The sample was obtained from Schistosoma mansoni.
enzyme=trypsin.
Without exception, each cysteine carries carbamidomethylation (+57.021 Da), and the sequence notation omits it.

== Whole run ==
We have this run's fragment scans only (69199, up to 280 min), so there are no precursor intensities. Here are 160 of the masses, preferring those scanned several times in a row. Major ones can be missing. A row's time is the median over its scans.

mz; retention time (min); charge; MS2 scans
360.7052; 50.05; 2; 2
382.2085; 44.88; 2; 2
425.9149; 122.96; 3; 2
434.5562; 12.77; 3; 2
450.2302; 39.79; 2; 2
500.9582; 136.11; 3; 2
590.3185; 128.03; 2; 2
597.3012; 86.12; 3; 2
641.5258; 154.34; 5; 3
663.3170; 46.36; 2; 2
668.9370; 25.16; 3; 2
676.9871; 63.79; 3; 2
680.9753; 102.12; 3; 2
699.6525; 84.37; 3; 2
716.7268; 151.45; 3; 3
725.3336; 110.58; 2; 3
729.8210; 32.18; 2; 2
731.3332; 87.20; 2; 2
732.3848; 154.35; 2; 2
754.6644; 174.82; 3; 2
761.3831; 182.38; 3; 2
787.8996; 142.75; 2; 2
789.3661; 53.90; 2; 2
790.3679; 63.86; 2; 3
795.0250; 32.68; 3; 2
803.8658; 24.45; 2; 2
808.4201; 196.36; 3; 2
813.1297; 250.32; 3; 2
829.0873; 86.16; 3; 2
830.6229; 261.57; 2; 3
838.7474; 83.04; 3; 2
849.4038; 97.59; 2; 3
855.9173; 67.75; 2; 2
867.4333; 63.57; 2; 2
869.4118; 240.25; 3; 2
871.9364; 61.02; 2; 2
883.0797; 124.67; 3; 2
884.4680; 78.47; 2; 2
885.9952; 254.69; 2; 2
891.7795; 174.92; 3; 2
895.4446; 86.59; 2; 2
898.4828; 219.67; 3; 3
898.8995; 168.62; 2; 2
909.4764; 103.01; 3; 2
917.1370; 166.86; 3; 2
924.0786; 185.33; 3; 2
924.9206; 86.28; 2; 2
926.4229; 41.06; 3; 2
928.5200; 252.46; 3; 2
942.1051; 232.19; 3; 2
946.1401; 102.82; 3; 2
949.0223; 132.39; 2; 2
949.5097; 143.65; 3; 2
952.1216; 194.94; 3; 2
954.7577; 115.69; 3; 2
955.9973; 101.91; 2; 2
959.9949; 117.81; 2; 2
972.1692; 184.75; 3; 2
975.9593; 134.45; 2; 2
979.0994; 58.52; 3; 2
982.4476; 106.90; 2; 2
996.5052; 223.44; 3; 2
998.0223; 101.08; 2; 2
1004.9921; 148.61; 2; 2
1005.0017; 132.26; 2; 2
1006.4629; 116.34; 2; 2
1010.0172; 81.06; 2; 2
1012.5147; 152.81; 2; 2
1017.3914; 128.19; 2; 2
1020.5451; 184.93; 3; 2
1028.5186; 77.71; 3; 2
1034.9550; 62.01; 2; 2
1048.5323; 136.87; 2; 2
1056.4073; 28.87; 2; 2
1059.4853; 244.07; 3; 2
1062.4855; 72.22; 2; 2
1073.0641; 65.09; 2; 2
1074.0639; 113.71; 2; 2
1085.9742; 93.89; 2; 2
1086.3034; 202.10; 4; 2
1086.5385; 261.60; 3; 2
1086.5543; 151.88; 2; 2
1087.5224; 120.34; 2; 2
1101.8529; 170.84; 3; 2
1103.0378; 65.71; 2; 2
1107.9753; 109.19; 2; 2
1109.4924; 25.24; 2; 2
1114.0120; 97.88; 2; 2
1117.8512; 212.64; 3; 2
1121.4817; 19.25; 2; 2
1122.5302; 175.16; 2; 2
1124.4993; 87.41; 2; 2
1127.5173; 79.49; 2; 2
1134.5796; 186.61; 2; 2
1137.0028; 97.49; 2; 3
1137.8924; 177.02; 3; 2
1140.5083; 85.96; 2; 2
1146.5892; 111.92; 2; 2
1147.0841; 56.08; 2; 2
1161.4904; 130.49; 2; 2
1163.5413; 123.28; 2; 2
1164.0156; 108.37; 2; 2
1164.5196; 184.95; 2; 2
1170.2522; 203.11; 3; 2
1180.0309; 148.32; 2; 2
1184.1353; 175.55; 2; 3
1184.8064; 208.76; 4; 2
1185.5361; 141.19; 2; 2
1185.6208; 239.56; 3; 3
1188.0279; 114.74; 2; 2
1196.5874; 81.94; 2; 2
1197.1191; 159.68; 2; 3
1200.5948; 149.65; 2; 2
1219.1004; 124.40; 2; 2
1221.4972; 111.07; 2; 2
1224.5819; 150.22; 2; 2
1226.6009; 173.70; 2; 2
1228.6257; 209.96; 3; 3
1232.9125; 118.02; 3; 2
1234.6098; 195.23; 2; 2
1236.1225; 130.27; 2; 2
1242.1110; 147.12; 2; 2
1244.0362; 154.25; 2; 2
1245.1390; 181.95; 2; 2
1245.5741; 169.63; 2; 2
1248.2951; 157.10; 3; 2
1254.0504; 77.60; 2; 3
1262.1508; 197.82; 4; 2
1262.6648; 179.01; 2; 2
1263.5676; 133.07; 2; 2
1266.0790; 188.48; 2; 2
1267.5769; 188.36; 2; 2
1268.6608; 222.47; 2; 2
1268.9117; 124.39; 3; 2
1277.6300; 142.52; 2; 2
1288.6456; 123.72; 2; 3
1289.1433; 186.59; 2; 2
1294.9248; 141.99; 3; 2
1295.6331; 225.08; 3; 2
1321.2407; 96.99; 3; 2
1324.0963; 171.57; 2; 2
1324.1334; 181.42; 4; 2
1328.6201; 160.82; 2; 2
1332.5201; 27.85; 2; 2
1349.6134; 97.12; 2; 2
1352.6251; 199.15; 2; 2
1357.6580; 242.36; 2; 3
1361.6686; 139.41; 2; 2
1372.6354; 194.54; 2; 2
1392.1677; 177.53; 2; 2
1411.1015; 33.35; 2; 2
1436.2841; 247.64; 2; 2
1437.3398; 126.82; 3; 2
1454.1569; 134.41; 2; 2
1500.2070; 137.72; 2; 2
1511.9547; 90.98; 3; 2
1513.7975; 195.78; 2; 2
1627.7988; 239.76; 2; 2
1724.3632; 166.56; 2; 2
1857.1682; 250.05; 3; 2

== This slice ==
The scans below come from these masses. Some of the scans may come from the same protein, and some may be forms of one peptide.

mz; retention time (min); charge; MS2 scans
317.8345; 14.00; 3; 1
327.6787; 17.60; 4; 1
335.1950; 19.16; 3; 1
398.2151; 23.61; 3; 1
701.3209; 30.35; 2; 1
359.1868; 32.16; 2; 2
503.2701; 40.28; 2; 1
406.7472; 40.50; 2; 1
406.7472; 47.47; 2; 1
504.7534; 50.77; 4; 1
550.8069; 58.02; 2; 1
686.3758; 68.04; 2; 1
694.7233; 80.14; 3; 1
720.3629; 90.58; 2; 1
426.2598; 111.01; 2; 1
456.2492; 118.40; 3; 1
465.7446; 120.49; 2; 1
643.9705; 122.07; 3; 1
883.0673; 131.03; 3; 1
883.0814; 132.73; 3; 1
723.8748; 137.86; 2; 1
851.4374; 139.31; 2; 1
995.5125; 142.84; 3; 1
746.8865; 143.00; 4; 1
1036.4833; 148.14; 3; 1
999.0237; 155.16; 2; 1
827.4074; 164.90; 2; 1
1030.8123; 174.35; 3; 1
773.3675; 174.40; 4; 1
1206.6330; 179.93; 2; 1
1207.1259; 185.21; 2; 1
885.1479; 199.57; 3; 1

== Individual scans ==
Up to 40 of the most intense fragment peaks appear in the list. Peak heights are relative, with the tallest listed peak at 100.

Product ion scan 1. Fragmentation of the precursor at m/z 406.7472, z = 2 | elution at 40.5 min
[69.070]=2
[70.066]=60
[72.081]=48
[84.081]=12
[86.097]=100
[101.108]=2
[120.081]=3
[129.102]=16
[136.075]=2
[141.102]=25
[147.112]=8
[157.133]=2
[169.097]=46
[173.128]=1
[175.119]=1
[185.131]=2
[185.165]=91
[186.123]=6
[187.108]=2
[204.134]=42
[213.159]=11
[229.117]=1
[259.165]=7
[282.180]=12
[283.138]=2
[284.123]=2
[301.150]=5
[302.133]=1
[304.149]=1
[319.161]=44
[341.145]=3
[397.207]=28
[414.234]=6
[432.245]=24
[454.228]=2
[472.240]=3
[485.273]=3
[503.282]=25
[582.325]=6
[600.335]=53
Top candidate: no peptide assigned

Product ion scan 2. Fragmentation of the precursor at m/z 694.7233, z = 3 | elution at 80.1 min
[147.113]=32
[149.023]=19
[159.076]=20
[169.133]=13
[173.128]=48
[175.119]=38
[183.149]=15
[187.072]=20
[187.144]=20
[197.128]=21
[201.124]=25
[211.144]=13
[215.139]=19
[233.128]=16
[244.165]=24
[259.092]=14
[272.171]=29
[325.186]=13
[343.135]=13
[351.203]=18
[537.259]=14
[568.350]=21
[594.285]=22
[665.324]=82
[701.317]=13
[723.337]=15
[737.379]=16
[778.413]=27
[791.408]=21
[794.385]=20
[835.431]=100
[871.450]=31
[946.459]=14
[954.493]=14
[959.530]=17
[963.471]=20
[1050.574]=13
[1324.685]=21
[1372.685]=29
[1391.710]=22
Top candidate: no confident match

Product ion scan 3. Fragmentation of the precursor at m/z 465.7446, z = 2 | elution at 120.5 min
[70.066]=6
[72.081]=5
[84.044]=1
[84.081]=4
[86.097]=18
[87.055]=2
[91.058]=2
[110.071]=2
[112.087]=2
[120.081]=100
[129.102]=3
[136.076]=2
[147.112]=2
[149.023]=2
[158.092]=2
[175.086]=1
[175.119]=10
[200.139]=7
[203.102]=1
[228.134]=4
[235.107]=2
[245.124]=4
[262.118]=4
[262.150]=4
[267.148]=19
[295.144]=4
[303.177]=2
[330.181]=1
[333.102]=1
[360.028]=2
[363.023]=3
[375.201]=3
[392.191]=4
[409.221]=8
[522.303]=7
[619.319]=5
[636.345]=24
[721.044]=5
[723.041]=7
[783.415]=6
Top candidate: FFNIFSR, probability 0.99
Fragment annotation:
- Imm-L/I, 86.097
- Imm-N, 87.055
- Imm-R-NH3, 112.087
- Imm-F, 120.081
- y(1)-NH3, 158.092
- y(1), 175.119
- internal NI-CO, 200.139
- internal NI, 228.134
- internal FS, 235.107
- y(2)-NH3, 245.124
- internal FN, 262.118
- y(2), 262.150
- a(2), 267.148
- b(2), 295.144
- internal FNI, 375.201
- y(3)-NH3, 392.191
- y(3), 409.221
- y(4), 522.303
- y(5)-NH3, 619.319
- y(5), 636.345
- y(6), 783.415

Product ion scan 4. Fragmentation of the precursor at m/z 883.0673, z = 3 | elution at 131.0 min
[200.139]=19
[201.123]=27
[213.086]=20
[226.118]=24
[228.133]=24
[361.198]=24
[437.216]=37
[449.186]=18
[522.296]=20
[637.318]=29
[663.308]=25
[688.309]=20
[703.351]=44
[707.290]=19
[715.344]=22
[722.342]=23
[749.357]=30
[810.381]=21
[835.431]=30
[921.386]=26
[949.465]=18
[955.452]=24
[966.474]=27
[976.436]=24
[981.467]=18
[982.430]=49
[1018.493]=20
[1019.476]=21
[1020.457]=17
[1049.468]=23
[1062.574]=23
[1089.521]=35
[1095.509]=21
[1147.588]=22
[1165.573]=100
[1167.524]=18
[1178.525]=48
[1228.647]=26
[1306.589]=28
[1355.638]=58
Top candidate: HGLEPEFN[+0.9840]GIM[+15.9949]VQCSLDYHLDR, probability 0.85
Fragment annotation:
- b(4), 437.216
- b(6), 663.308
- y(5), 703.351
- b(7), 810.381
- b(9), 982.430
- y(8), 1018.493
- b(10), 1095.509
- y(9), 1178.525
- y(10), 1306.589

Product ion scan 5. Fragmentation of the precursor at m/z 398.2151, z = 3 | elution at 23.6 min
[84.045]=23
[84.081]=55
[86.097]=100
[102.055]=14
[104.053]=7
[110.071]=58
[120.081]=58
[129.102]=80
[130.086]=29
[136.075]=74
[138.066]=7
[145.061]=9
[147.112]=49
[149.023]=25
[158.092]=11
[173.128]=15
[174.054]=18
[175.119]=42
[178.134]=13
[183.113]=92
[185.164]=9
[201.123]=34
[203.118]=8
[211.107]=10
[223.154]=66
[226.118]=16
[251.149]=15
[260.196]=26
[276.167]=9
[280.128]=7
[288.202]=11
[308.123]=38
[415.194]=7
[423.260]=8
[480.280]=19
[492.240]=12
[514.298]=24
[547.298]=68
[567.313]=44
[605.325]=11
Top candidate: VGSGSYKPLER, probability 0.60
Fragment annotation:
- Imm-E-H2O, 84.045
- Imm-K-NH3, 84.081
- Imm-L/I, 86.097
- Imm-E, 102.055
- a(2), 129.102
- Imm-Y, 136.075
- y(1)-NH3, 158.092
- y(1), 175.119
- b(3)-H2O, 226.118
- internal GSY, 308.123
- y(4), 514.298

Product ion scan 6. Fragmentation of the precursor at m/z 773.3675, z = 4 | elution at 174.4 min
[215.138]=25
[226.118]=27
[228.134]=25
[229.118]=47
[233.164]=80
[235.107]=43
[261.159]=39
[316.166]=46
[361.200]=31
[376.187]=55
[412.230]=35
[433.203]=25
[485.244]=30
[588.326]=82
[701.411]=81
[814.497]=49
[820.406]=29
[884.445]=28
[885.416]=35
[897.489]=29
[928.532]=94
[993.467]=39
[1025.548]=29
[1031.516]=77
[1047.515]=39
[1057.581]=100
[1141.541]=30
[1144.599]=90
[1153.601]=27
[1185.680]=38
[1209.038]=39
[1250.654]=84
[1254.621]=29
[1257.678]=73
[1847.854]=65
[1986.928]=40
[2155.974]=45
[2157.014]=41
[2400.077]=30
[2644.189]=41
Top candidate: VSFLDIMEGNHGESNCDKENLINIWR, probability 0.90
Fragment annotation:
- b(3)-H2O, 316.166
- y(2), 361.200
- internal FLD, 376.187
- y(4), 588.326
- y(5), 701.411
- y(6), 814.497
- y(7), 928.532
- y(8), 1057.581
- y(9), 1185.680
- y(15), 1847.854
- y(18), 2155.974
- y(22), 2644.189

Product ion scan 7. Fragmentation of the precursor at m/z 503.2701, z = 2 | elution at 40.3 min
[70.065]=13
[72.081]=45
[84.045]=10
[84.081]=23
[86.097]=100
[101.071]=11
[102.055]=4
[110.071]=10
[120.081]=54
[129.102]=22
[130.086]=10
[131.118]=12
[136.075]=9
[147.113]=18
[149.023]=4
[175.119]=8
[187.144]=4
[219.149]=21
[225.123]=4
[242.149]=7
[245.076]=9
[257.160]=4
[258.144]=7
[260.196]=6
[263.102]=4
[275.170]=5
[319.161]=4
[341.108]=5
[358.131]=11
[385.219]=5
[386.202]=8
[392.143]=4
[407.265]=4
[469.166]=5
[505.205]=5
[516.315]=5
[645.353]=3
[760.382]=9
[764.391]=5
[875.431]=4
Top candidate: IQNDQFLK, probability 0.99
Fragment annotation:
- Imm-Q-NH3, 84.045
- Imm-K-NH3, 84.081
- Imm-L/I, 86.097
- Imm-Q, 101.071
- Imm-F, 120.081
- y(1)-H2O, 129.102
- y(1)-NH3, 130.086
- y(1), 147.113
- b(2)-NH3, 225.123
- b(2), 242.149
- y(2), 260.196
- y(3), 407.265
- internal NDQF, 505.205
- y(6), 764.391
- y(7)-NH3, 875.431

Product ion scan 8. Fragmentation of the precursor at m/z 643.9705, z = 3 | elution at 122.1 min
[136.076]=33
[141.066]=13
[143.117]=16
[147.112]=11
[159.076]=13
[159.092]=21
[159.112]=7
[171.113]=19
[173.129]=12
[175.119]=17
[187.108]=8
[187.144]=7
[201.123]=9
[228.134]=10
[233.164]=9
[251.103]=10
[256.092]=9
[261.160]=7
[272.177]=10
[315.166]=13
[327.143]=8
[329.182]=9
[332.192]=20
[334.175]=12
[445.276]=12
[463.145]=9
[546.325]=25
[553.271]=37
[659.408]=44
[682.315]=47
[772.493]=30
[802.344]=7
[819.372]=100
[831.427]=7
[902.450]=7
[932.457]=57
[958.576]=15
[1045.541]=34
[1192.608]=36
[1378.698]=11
Top candidate: GTDDYSVFLLHEGSYAR, probability 0.99
Fragment annotation:
- Imm-Y, 136.076
- b(2)-H2O, 141.066
- b(2), 159.076
- internal SV-CO, 159.112
- y(1), 175.119
- internal SV, 187.108
- internal FL-CO, 233.164
- internal YS, 251.103
- b(3)-H2O, 256.092
- internal FL, 261.160
- internal SVF, 334.175
- y(5), 553.271
- y(6), 682.315
- y(7)-NH3, 802.344
- y(7), 819.372
- y(8), 932.457
- y(9), 1045.541
- y(10), 1192.608
- y(12), 1378.698
Probable second peptide in the scan: VAGTWILTINAK, 2+, precursor 643.88. Ions: y(1) 147.112, b(2) 171.113, b(3) 228.134, b(4) 329.182, y(3) 332.192, y(4) 445.276, y(5) 546.325, y(6) 659.408, y(7) 772.493, y(8) 958.576

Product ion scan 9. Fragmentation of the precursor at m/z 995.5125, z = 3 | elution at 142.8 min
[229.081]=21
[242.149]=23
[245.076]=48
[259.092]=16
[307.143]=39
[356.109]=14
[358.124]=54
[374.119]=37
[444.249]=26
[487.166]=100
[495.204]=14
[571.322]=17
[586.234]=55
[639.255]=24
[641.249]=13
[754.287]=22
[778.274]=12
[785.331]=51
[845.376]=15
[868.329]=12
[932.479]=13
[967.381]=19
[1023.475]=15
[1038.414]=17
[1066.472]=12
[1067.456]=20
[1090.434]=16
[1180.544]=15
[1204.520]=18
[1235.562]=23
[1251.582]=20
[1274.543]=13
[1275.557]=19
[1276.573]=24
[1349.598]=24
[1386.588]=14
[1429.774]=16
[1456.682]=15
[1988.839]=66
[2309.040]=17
Top candidate: IQLSENLWNCDCSVKPLIELKPEAK, probability 0.60
Fragment annotation:
- b(2), 242.149
- y(4), 444.249

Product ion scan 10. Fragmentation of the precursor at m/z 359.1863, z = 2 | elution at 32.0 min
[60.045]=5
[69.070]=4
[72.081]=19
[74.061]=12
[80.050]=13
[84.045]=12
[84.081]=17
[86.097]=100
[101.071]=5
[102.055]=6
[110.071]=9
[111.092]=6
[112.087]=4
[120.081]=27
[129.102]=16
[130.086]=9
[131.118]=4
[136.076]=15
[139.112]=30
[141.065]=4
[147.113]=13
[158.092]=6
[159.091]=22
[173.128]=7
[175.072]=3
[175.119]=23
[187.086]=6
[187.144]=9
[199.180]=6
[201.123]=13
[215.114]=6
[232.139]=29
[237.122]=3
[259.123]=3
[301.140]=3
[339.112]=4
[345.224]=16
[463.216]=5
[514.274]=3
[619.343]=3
Top candidate: unknown

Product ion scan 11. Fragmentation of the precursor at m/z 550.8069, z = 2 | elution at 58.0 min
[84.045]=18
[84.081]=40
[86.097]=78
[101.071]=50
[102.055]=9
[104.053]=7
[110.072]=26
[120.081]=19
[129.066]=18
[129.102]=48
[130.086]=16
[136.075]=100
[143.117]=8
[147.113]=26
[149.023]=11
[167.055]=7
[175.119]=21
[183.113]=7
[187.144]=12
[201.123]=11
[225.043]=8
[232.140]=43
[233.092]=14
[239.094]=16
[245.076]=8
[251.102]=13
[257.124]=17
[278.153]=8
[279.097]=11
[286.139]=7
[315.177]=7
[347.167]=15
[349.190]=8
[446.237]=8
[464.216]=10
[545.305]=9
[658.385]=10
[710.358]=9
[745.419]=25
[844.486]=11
Top candidate: GAQVSLVVN[+0.9840]GR, probability 0.99
Fragment annotation:
- Imm-Q-NH3, 84.045
- Imm-L/I, 86.097
- a(2), 101.071
- b(2), 129.066
- y(1), 175.119
- y(2), 232.140
- b(3), 257.124
- y(3), 347.167
- y(4), 446.237
- y(5), 545.305
- y(6), 658.385
- y(7), 745.419
- y(8), 844.486

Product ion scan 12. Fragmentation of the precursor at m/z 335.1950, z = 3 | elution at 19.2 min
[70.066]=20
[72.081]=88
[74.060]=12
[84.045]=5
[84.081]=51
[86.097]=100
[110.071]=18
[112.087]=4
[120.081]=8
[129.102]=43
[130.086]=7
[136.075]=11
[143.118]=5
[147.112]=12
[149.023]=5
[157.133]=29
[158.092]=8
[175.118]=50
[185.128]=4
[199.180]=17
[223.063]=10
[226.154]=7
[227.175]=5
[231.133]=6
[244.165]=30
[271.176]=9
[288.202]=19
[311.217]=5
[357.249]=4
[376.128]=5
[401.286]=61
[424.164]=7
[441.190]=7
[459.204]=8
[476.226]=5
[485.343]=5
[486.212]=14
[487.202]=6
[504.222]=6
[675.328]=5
Top candidate: KCNTVLIR, probability 0.99
Fragment annotation:
- Imm-V, 72.081
- Imm-T, 74.060
- Imm-K-NH3, 84.081
- Imm-L/I, 86.097
- Imm-R-NH3, 112.087
- y(1)-NH3, 158.092
- y(1), 175.118
- internal LI-CO, 199.180
- internal LI, 227.175
- y(2)-NH3, 271.176
- y(2), 288.202
- internal CNT, 376.128
- y(3), 401.286
- a(4), 476.226
- b(4)-H2O, 486.212
- b(4)-NH3, 487.202
- b(4), 504.222

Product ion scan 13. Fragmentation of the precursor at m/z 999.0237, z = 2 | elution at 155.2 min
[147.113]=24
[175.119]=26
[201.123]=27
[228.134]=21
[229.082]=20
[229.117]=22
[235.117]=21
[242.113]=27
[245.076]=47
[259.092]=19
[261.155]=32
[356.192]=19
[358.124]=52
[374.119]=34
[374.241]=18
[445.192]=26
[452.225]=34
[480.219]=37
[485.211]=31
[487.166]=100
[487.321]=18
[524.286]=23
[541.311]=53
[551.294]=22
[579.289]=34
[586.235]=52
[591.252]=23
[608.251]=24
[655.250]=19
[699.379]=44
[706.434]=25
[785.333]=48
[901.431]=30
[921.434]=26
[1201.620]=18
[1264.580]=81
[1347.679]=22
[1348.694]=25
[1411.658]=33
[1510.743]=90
Top candidate: INDHVLDNIDDFVILNK, probability 0.99
Fragment annotation:
- y(1), 147.113
- b(2), 228.134
- y(2), 261.155
- y(3), 374.241
- b(8)-H2O²⁺, 452.225
- b(4), 480.219
- y(4), 487.321
- a(5), 551.294
- b(5), 579.289
- b(8), 921.434
- b(11), 1264.580
- b(12), 1411.658

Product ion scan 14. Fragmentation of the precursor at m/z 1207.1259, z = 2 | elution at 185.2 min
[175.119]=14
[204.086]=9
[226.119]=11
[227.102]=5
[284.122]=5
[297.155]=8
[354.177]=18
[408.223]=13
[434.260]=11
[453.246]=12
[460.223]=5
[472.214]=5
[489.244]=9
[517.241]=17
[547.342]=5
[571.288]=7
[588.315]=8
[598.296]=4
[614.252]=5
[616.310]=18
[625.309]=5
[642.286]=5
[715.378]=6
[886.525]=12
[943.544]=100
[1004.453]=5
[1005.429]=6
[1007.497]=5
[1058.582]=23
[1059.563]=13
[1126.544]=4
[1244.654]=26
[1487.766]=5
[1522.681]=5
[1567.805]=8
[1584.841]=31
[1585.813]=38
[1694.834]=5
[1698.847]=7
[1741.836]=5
Top candidate: GPAGAYVVNPGSVWN[+0.9840]GPELLSSLK, probability 0.99
Fragment annotation:
- b(3), 226.119
- internal PE, 227.102
- internal GPE, 284.122
- internal PAGA, 297.155
- b(5), 354.177
- y(4), 434.260
- internal PAGAY, 460.223
- a(6), 489.244
- b(6), 517.241
- y(5), 547.342
- a(7), 588.315
- b(7)-H2O, 598.296
- b(7), 616.310
- internal PGSVWN[+0.9840], 642.286
- b(8), 715.378
- y(8), 886.525
- y(9), 943.544
- y(10), 1058.582
- y(11), 1244.654
- y(14), 1487.766
- y(15)-NH3, 1567.805
- y(15), 1584.841

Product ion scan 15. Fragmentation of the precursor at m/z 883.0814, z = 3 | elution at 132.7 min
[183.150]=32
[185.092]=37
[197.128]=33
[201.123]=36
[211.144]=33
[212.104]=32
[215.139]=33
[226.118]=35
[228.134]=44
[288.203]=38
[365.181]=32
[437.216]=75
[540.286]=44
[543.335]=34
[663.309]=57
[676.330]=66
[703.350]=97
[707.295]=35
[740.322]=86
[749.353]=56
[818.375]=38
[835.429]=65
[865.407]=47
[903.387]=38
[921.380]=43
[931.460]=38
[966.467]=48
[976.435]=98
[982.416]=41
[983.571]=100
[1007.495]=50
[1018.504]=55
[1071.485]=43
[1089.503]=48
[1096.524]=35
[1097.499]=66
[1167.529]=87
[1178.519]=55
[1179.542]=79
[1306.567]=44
Top candidate: HGLEPEFN[+0.9840]GIM[+15.9949]VQCSLDYHLDR, probability 0.50; HGLEPEFNGIM[+15.9949]VQCSLDYHLDR selected as M+1, probability 0.40
Either deamidation, or the instrument picked a heavier isotope.
Fragment annotation for the leading candidate:
- b(4), 437.216
- y(4), 540.286
- b(6), 663.309
- y(5), 703.350
- y(6), 818.375
- y(7), 931.460
- b(9), 982.416
- y(8), 1018.504
- y(18)-NH3²⁺, 1097.499
- y(9), 1178.519
- b(20)²⁺, 1179.542
- y(10), 1306.567

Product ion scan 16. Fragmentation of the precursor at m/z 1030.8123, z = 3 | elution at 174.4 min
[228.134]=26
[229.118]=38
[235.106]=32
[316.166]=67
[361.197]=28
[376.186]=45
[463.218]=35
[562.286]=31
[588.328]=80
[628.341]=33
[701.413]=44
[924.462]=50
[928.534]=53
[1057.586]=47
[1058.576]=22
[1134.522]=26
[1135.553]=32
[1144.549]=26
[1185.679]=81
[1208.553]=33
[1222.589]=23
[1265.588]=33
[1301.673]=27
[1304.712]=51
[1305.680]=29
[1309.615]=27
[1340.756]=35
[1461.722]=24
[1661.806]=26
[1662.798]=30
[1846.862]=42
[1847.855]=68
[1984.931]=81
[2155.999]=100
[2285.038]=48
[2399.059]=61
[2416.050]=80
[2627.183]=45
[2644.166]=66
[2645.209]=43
Same neutral mass as scan 6, in a different charge state and at about the same time. Recurring here: scan 6's y(4), y(5), y(7), y(8), y(9), y(15), y(18) and y(22).
Top candidate: VSFLDIMEGNHGESNCDKENLINIWR, probability 0.90
Fragment annotation:
- internal NL, 228.134
- internal LD, 229.118
- internal SF, 235.106
- b(3)-H2O, 316.166
- y(2), 361.197
- internal FLD, 376.186
- internal SFLD, 463.218
- b(5), 562.286
- y(4), 588.328
- y(5), 701.413
- y(7), 928.534
- y(8), 1057.586
- y(19)-NH3²⁺, 1134.522
- y(9), 1185.679
- y(20)²⁺, 1208.553
- y(13), 1661.806
- y(13) M+1, 1662.798
- y(15), 1847.855
- y(16), 1984.931
- y(18), 2155.999
- y(19), 2285.038
- y(20)-NH3, 2399.059
- y(20), 2416.050
- y(22)-NH3, 2627.183
- y(22), 2644.166

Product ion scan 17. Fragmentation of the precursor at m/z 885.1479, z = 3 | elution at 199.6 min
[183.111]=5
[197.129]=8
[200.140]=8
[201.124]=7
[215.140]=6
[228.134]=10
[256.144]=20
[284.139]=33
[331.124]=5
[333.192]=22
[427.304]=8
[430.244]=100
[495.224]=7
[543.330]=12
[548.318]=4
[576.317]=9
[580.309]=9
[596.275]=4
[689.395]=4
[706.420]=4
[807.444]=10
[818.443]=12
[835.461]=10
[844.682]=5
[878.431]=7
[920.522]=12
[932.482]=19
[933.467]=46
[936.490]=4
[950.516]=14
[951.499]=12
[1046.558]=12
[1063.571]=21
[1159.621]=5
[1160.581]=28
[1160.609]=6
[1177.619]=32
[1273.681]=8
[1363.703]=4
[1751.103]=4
Top candidate: QLLTHLEDINLSENLLTYIPWK, probability 0.90
Fragment annotation:
- internal LS-H2O, 183.111
- internal LT-H2O, 197.129
- internal IN-CO, 200.140
- internal LS, 201.124
- internal LT, 215.140
- internal IN, 228.134
- internal PW-CO, 256.144
- internal PW, 284.139
- internal SEN, 331.124
- y(2), 333.192
- y(3), 430.244
- y(4), 543.330
- b(5)-NH3, 576.317
- b(10)-H2O²⁺, 580.309
- b(6)-NH3, 689.395
- b(6), 706.420
- y(6), 807.444
- b(7)-NH3, 818.443
- b(7), 835.461
- y(7), 920.522
- b(8)-H2O, 932.482
- b(8)-NH3, 933.467
- b(9)-NH3, 1046.558
- b(9), 1063.571
- b(10)-H2O, 1159.621
- b(10)-NH3, 1160.581
- b(10), 1177.619
- b(11)-NH3, 1273.681
- y(11), 1363.703

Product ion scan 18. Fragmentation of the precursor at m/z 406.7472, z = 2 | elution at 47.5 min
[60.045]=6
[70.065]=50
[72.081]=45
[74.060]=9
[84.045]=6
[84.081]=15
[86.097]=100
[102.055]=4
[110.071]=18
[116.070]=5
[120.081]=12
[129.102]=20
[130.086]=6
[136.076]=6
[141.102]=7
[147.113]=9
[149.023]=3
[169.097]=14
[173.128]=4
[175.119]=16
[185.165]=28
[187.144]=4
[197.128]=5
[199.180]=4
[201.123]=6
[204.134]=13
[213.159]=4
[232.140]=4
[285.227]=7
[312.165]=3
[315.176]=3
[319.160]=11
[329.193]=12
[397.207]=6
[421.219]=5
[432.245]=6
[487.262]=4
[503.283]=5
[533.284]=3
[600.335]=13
Top candidate: no peptide assigned

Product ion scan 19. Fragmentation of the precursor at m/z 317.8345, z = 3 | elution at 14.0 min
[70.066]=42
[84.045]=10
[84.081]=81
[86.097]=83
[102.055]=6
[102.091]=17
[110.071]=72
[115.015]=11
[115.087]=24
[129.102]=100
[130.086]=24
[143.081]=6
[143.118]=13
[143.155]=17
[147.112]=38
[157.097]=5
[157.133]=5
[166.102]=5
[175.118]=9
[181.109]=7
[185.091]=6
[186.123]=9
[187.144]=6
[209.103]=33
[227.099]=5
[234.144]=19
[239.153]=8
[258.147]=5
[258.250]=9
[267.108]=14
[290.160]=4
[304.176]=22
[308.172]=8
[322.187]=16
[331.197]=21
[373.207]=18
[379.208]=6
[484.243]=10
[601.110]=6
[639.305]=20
Top candidate: AAGIHEPEK, probability 0.99
Fragment annotation:
- Imm-P, 70.066
- Imm-E-H2O, 84.045
- Imm-K-NH3, 84.081
- Imm-L/I, 86.097
- Imm-E, 102.055
- Imm-H, 110.071
- a(2), 115.087
- y(1)-H2O, 129.102
- y(1)-NH3, 130.086
- b(2), 143.081
- y(1), 147.112
- y(2)-H2O, 258.147
- internal HE, 267.108
- internal GIH, 308.172
- y(3), 373.207
- internal AGIH, 379.208
- y(4)-H2O, 484.243
- y(5), 639.305

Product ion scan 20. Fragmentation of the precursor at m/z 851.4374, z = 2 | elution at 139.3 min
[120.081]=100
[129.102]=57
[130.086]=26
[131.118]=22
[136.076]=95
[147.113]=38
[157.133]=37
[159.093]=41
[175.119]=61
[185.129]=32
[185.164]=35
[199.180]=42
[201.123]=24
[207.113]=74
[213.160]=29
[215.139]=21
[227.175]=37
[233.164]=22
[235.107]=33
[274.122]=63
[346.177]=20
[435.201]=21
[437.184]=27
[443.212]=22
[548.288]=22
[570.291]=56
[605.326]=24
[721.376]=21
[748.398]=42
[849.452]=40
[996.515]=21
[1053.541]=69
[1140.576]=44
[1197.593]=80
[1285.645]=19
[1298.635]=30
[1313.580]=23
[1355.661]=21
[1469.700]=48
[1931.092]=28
Top candidate: IVDDIWVENLTAEGK, probability 0.90
Fragment annotation:
- y(1)-H2O, 129.102
- y(1)-NH3, 130.086
- y(1), 147.113
- Imm-W, 159.093
- a(2), 185.164
- b(2), 213.160
- b(4), 443.212
- b(10), 1197.593

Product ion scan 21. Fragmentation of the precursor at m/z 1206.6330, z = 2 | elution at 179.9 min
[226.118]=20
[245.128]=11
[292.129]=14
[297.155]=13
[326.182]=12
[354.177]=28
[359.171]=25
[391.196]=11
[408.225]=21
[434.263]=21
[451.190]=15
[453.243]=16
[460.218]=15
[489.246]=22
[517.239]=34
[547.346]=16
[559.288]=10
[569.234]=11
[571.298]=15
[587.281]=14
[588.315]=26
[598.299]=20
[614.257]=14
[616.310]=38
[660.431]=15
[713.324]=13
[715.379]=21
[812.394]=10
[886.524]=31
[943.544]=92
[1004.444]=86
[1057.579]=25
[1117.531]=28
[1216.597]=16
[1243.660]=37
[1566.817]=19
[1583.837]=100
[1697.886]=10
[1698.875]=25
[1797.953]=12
Relative to scan 14, the neutral mass is about 0.99 Da lighter. Recurring here: scan 14's b(5), b(6), b(7), b(8), y(4), y(5), y(8) and y(9). Shifted by that mass: that scan's y(10) to 1057.579, y(11) to 1243.660, y(15) to 1583.837.
Top candidate: GPAGAYVVNPGSVWNGPELLSSLK, probability 0.99
Fragment annotation:
- b(3), 226.118
- internal GAY, 292.129
- internal PAGA, 297.155
- a(5), 326.182
- b(5), 354.177
- internal GAYV, 391.196
- y(4), 434.263
- internal PAGAY, 460.218
- a(6), 489.246
- b(6), 517.239
- y(5), 547.346
- internal PAGAYV, 559.288
- a(7), 588.315
- b(7)-H2O, 598.299
- b(7), 616.310
- y(6), 660.431
- b(8), 715.379
- b(9)-NH3, 812.394
- y(8), 886.524
- y(9), 943.544
- y(10), 1057.579
- y(11), 1243.660
- y(15)-NH3, 1566.817
- y(15), 1583.837
- y(16), 1697.886

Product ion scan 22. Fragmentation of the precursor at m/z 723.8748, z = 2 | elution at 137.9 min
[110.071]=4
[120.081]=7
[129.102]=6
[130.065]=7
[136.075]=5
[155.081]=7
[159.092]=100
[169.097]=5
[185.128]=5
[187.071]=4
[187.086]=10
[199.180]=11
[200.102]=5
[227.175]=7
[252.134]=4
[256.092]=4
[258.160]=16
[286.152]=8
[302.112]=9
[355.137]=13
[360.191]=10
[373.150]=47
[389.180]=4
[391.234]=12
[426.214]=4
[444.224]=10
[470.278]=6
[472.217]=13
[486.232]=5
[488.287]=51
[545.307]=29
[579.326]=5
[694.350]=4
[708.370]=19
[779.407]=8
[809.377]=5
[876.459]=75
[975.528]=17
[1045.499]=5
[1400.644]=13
Top candidate: ADWVVPAYGPPFK, probability 0.99
Fragment annotation:
- Imm-F, 120.081
- y(1)-H2O, 129.102
- Imm-Y, 136.075
- internal GP, 155.081
- Imm-W, 159.092
- internal PA, 169.097
- b(2), 187.071
- internal GPP, 252.134
- internal WV-CO, 258.160
- internal WV, 286.152
- internal DW, 302.112
- b(3)-H2O, 355.137
- b(3), 373.150
- internal PAYG, 389.180
- y(3), 391.234
- a(4), 444.224
- y(4)-H2O, 470.278
- b(4), 472.217
- internal PAYGP, 486.232
- y(4), 488.287
- y(5), 545.307
- y(6), 708.370
- y(7), 779.407
- y(8), 876.459
- y(9), 975.528
Probable second peptide in the scan: LLELAQVPEEHVDDFASVR, 3+, precursor 723.04. Ions: b(2) 227.175, y(5) 579.326, y(6) 694.350, y(7) 809.377, y(9) 1045.499, y(12) 1400.644

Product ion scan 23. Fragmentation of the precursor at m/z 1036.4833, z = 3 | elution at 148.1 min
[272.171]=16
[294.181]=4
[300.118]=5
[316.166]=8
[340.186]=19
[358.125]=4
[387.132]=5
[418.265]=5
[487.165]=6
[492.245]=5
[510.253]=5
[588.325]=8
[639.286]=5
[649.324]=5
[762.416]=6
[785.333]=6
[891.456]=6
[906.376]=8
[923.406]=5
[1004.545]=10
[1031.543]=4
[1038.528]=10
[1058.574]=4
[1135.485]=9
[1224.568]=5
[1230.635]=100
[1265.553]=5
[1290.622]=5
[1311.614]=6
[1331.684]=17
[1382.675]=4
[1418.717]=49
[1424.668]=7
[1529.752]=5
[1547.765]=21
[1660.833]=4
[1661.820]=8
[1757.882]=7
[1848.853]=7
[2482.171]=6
Top candidate: VSFLDIM[+15.9949]EGNHGESNCDKEN[+0.9840]LINIWR, probability 0.30; VSFLDIM[+15.9949]EGNHGESNCDKENLINIWR selected as M+1, probability 0.20
Either deamidation, or the instrument picked a heavier isotope.
Fragment annotation for the leading candidate:
- b(3)-H2O, 316.166
- y(4), 588.325
- y(8), 1058.574
- y(15), 1848.853

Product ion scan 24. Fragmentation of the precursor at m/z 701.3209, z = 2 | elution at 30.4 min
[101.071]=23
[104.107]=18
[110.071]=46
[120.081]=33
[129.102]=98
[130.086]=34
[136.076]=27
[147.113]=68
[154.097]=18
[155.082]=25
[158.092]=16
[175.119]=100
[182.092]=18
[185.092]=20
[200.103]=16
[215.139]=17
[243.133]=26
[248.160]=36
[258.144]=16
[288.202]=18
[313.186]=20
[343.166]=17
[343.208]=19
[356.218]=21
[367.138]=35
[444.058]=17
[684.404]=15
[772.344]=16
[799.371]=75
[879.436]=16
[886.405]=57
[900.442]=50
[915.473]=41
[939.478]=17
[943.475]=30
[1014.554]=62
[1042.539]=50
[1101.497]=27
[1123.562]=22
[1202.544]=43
Top candidate: QATSQSPYNYSR, probability 0.90
Fragment annotation:
- a(1), 101.071
- Imm-Y, 136.076
- y(1)-NH3, 158.092
- y(1), 175.119
- b(2)-H2O, 182.092
- b(2), 200.103
- y(6), 799.371
- y(7), 886.405
- y(9), 1101.497
- y(10), 1202.544

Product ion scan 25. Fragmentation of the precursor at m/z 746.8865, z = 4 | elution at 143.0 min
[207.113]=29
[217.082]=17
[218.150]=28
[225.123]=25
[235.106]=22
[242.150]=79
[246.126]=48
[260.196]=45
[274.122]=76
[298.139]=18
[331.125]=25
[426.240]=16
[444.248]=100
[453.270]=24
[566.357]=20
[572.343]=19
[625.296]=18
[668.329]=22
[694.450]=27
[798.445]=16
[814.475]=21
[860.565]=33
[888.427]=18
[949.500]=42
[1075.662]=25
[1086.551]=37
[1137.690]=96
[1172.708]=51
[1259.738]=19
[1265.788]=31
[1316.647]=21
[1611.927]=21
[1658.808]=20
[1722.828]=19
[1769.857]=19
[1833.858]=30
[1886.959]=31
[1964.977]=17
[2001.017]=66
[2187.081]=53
Top candidate: IQLSENLWNCDCSVKPLIELKPEAK, probability 0.90
Fragment annotation:
- internal SE, 217.082
- y(2), 218.150
- b(2)-NH3, 225.123
- b(2), 242.150
- internal PEA, 298.139
- internal SEN, 331.125
- y(4)-H2O, 426.240
- y(4), 444.248
- internal PLIE, 453.270
- internal PLIEL, 566.357
- y(5), 572.343
- b(6)-NH3, 668.329
- internal PLIELK, 694.450
- b(7), 798.445
- y(7), 814.475
- y(10), 1137.690
- y(11), 1265.788
- y(14), 1611.927
- y(16), 1886.959
- y(17), 2001.017
- y(18), 2187.081

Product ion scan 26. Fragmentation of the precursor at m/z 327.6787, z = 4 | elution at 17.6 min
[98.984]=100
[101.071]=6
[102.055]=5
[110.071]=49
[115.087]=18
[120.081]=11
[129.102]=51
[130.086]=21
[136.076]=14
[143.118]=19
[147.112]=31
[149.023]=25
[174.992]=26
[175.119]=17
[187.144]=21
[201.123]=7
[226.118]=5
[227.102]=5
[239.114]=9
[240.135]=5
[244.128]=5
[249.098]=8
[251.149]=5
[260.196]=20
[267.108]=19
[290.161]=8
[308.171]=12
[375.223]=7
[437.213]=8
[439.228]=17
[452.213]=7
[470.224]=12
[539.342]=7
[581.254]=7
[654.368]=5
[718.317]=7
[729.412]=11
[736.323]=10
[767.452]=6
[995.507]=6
Relative to scan 19, the neutral mass is about 356.20 Da heavier. Shared peaks include that scan's y(1). Moved by the same mass: scan 19's y(3) to 729.412 (y(6) here), y(5) to 995.507 (y(8) here).
Top candidate: AAGIHEPEKDIK, probability 0.90
Fragment annotation:
- Imm-E, 102.055
- Imm-H, 110.071
- a(2), 115.087
- y(1)-H2O, 129.102
- y(1)-NH3, 130.086
- y(1), 147.112
- y(2), 260.196
- y(5)-NH3²⁺, 308.171
- y(3), 375.223
- internal GIHE, 437.213
- internal PEKD, 470.224
- y(6), 729.412
- y(8), 995.507

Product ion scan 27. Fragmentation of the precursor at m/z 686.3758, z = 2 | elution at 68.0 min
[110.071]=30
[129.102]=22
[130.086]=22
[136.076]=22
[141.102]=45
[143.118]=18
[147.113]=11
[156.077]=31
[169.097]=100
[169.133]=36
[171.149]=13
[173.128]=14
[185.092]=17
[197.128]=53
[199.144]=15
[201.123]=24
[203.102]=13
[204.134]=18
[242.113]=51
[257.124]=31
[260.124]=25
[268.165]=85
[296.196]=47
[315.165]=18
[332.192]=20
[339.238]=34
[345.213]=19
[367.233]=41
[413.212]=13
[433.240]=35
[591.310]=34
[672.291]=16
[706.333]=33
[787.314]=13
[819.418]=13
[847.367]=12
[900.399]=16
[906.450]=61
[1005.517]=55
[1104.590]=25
Top candidate: APVVVSIDSATQGK, probability 0.99
Fragment annotation:
- y(1)-H2O, 129.102
- y(1)-NH3, 130.086
- a(2), 141.102
- y(1), 147.113
- b(2), 169.097
- internal PV-CO, 169.133
- internal VV-CO, 171.149
- internal SI-CO, 173.128
- internal PV, 197.128
- internal VV, 199.144
- internal SI, 201.123
- y(2), 204.134
- internal SAT-H2O, 242.113
- internal SAT, 260.124
- b(3), 268.165
- internal PVV, 296.196
- y(3)-NH3, 315.165
- y(3), 332.192
- a(4), 339.238
- b(4), 367.233
- y(4), 433.240
- y(6), 591.310
- y(7), 706.333
- y(8), 819.418
- y(9), 906.450
- y(10), 1005.517
- y(11), 1104.590

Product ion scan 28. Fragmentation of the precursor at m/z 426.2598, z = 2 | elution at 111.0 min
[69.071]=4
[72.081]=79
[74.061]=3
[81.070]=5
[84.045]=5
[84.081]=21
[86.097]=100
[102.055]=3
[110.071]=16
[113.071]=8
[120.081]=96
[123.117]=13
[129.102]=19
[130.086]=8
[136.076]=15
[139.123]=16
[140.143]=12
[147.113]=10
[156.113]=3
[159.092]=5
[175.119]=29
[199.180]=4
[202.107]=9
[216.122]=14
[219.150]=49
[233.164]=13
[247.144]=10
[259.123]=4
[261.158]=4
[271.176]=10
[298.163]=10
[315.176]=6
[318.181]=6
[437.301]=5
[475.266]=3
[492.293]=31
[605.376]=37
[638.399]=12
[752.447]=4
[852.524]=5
Top candidate: VFIGFLR, probability 0.99
Fragment annotation:
- Imm-V, 72.081
- Imm-L/I, 86.097
- Imm-F, 120.081
- y(1), 175.119
- a(2), 219.150
- internal FI-CO, 233.164
- b(2), 247.144
- internal FI, 261.158
- y(2)-NH3, 271.176
- internal FIG, 318.181
- y(4)-NH3, 475.266
- y(4), 492.293
- y(5), 605.376
- y(6), 752.447

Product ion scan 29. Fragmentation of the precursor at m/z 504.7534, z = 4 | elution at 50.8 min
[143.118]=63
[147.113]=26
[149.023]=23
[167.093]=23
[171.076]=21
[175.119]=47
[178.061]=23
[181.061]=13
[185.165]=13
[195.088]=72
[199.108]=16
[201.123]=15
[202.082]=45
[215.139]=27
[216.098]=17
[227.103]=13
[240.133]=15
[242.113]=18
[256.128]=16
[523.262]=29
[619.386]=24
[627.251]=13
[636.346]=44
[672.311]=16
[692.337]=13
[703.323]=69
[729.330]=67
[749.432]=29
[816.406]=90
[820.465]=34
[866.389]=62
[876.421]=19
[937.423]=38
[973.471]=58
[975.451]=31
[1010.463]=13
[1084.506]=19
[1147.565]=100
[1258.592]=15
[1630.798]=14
Top candidate: GISQPEKEPLAHGYGNYR, probability 0.90
Fragment annotation:
- a(2), 143.118
- y(1), 175.119
- b(3)-H2O, 240.133
- y(5), 672.311
- y(6), 729.330
- y(7), 866.389
- y(8), 937.423
- y(10), 1147.565
- y(11)-H2O, 1258.592
- y(14), 1630.798

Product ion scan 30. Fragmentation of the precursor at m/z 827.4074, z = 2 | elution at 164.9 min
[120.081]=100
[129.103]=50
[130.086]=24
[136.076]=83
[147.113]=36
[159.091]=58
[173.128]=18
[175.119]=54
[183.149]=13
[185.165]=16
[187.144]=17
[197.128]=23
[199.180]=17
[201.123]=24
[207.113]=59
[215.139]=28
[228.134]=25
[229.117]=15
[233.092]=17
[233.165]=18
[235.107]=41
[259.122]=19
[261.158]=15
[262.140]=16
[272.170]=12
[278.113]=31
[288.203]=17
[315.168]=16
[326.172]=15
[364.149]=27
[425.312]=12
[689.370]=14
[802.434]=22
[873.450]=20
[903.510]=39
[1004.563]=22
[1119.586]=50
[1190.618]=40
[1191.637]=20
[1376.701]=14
Top candidate: YNWADTTLQCLLR, probability 0.99
Fragment annotation:
- Imm-Y, 136.076
- Imm-W, 159.091
- y(1), 175.119
- b(2), 278.113
- y(2), 288.203
- y(5), 689.370
- y(7), 903.510
- y(8), 1004.563
- y(9), 1119.586
- y(10), 1190.618
- y(11), 1376.701

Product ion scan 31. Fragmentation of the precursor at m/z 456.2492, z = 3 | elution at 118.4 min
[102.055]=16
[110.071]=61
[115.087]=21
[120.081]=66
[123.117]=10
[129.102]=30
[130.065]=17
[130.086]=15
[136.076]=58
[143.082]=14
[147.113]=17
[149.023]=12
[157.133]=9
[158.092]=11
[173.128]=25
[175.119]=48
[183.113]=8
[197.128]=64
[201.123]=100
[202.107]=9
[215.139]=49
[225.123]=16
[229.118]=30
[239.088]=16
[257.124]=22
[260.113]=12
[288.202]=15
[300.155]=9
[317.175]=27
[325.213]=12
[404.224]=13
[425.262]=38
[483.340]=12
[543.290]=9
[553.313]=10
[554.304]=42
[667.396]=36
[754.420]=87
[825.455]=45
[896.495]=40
Top candidate: EIDIAASLEHLR, probability 0.99
Fragment annotation:
- a(1), 102.055
- Imm-H, 110.071
- internal AA-CO, 115.087
- internal AA, 143.082
- y(1)-NH3, 158.092
- internal SL-CO, 173.128
- y(1), 175.119
- internal SL-H2O, 183.113
- internal SL, 201.123
- a(2), 215.139
- b(2)-H2O, 225.123
- internal ID, 229.118
- y(2), 288.202
- internal DIA, 300.155
- y(7)-H2O²⁺, 404.224
- y(3), 425.262
- y(4), 554.304
- y(6), 754.420
- y(7), 825.455
- y(8), 896.495

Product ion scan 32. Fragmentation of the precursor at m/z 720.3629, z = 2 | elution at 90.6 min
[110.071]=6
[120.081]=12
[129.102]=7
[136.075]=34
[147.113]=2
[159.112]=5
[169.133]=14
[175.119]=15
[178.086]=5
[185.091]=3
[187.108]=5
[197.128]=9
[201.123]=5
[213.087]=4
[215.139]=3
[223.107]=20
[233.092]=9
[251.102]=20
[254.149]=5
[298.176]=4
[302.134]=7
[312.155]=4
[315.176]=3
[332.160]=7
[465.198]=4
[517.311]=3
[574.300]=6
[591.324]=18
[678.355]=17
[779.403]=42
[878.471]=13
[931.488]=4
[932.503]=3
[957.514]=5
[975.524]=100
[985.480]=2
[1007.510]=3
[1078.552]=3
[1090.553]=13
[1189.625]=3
Top candidate: YSVDPVTSPATFR, probability 0.99
Fragment annotation:
- Imm-F, 120.081
- Imm-Y, 136.075
- internal SV-CO, 159.112
- internal PV-CO, 169.133
- y(1), 175.119
- internal SP, 185.091
- internal SV, 187.108
- internal PV, 197.128
- internal VT, 201.123
- internal DP, 213.087
- a(2), 223.107
- b(2)-H2O, 233.092
- b(2), 251.102
- internal PVT, 298.176
- internal SVD, 302.134
- internal VDP, 312.155
- b(3)-H2O, 332.160
- b(4), 465.198
- y(5)-NH3, 574.300
- y(5), 591.324
- y(6), 678.355
- y(7), 779.403
- y(8), 878.471
- y(9)-H2O, 957.514
- y(9), 975.524
- y(10), 1090.553
- y(11), 1189.625

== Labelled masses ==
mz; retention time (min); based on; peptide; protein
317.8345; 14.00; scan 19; AAGIHEPEK; Metallo-beta-lactamase domain-containing protein 1 (A0A5K4F0M2)
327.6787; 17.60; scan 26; AAGIHEPEKDIK; Metallo-beta-lactamase domain-containing protein 1 (A0A5K4F0M2)
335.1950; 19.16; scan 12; KCNTVLIR; Metallo-beta-lactamase domain-containing protein 1 (A0A5K4F0M2)
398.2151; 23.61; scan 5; VGSGSYKPLER (uncertain); Putative receptor protein tyrosine phosphatase n,(Ia2) (A0A3Q0KPQ9), if the peptide is right
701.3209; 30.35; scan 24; QATSQSPYNYSR; Putative leucine-rich transmembrane proteins (A0A3Q0KPC2)
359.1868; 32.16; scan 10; not assigned; -
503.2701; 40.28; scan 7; IQNDQFLK; Putative leucine-rich transmembrane proteins (A0A3Q0KPC2)
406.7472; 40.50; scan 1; not assigned; -
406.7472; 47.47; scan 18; not assigned; -
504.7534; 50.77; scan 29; GISQPEKEPLAHGYGNYR; Putative leucine-rich transmembrane proteins (A0A3Q0KPC2)
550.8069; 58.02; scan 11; GAQVSLVVN[+0.9840]GR; Metallo-beta-lactamase domain-containing protein 1 (A0A5K4F0M2)
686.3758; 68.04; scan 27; APVVVSIDSATQGK; Lysosome-associated membrane glycoprotein 5 (G4VSF3)
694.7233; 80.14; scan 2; not assigned; -
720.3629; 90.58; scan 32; YSVDPVTSPATFR; Lysosome-associated membrane glycoprotein 5 (G4VSF3)
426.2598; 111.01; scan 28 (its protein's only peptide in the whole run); VFIGFLR; LSM1 (rests on one peptide)
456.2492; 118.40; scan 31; EIDIAASLEHLR; Putative receptor protein tyrosine phosphatase n,(Ia2) (A0A3Q0KPQ9)
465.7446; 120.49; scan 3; FFNIFSR; Putative leucine-rich transmembrane proteins (A0A3Q0KPC2)
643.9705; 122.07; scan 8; GTDDYSVFLLHEGSYAR; Metallo-beta-lactamase domain-containing protein 1 (A0A5K4F0M2)
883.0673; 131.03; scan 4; HGLEPEFN[+0.9840]GIM[+15.9949]VQCSLDYHLDR; Lysosome-associated membrane glycoprotein 5 (G4VSF3)
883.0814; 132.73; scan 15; HGLEPEFN[+0.9840]GIM[+15.9949]VQCSLDYHLDR (uncertain); Lysosome-associated membrane glycoprotein 5 (G4VSF3)
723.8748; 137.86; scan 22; ADWVVPAYGPPFK; Metallo-beta-lactamase domain-containing protein 1 (A0A5K4F0M2)
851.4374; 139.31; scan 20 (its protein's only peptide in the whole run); IVDDIWVENLTAEGK; Transcriptional cofactor CA150 (A0A5K4F278) (rests on one peptide)
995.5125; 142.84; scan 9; IQLSENLWNCDCSVKPLIELKPEAK (uncertain); Putative leucine-rich transmembrane proteins (A0A3Q0KPC2), if the peptide is right
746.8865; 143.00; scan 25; IQLSENLWNCDCSVKPLIELKPEAK; Putative leucine-rich transmembrane proteins (A0A3Q0KPC2)
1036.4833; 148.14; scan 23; VSFLDIM[+15.9949]EGNHGESNCDKEN[+0.9840]LINIWR (only a guess); Metallo-beta-lactamase domain-containing protein 1 (A0A5K4F0M2), if the peptide is right
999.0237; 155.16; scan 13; INDHVLDNIDDFVILNK; Putative leucine-rich transmembrane proteins (A0A3Q0KPC2)
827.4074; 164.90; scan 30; YNWADTTLQCLLR; Putative receptor protein tyrosine phosphatase n,(Ia2) (A0A3Q0KPQ9)
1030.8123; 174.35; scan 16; VSFLDIMEGNHGESNCDKENLINIWR; Metallo-beta-lactamase domain-containing protein 1 (A0A5K4F0M2)
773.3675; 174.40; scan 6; VSFLDIMEGNHGESNCDKENLINIWR; Metallo-beta-lactamase domain-containing protein 1 (A0A5K4F0M2)
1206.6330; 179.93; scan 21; GPAGAYVVNPGSVWNGPELLSSLK; Metallo-beta-lactamase domain-containing protein 1 (A0A5K4F0M2)
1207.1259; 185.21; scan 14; GPAGAYVVNPGSVWN[+0.9840]GPELLSSLK; Metallo-beta-lactamase domain-containing protein 1 (A0A5K4F0M2)
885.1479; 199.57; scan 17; QLLTHLEDINLSENLLTYIPWK; Putative leucine-rich transmembrane proteins (A0A3Q0KPC2)

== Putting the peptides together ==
- Scans 3, 7, 13, 17, 24, 25 and 29: 7 peptides of Putative leucine-rich transmembrane proteins (A0A3Q0KPC2). These scans cover residues 104-110, 144-160, 180-201, 207-239 and 405-434 of its 438 residues. Scan 9 may belong here too.
- Scans 4, 15, 27 and 32: 3 peptides of Lysosome-associated membrane glycoprotein 5 (G4VSF3). These scans cover residues 19-31, 57-70 and 179-200 of its 243 residues.
- Scans 6, 8, 11, 12, 14, 16, 19, 21, 22 and 26: 8 peptides of Metallo-beta-lactamase domain-containing protein 1 (A0A5K4F0M2). These scans cover residues 2-18, 26-69, 134-144, 175-200 and 210-222 of its 236 residues. Scan 23 may belong here too.
- Scans 30 and 31: 2 peptides of Putative receptor protein tyrosine phosphatase n,(Ia2) (A0A3Q0KPQ9). These scans cover residues 77-89 and 763-774 of its 806 residues. Scan 5 may belong here too.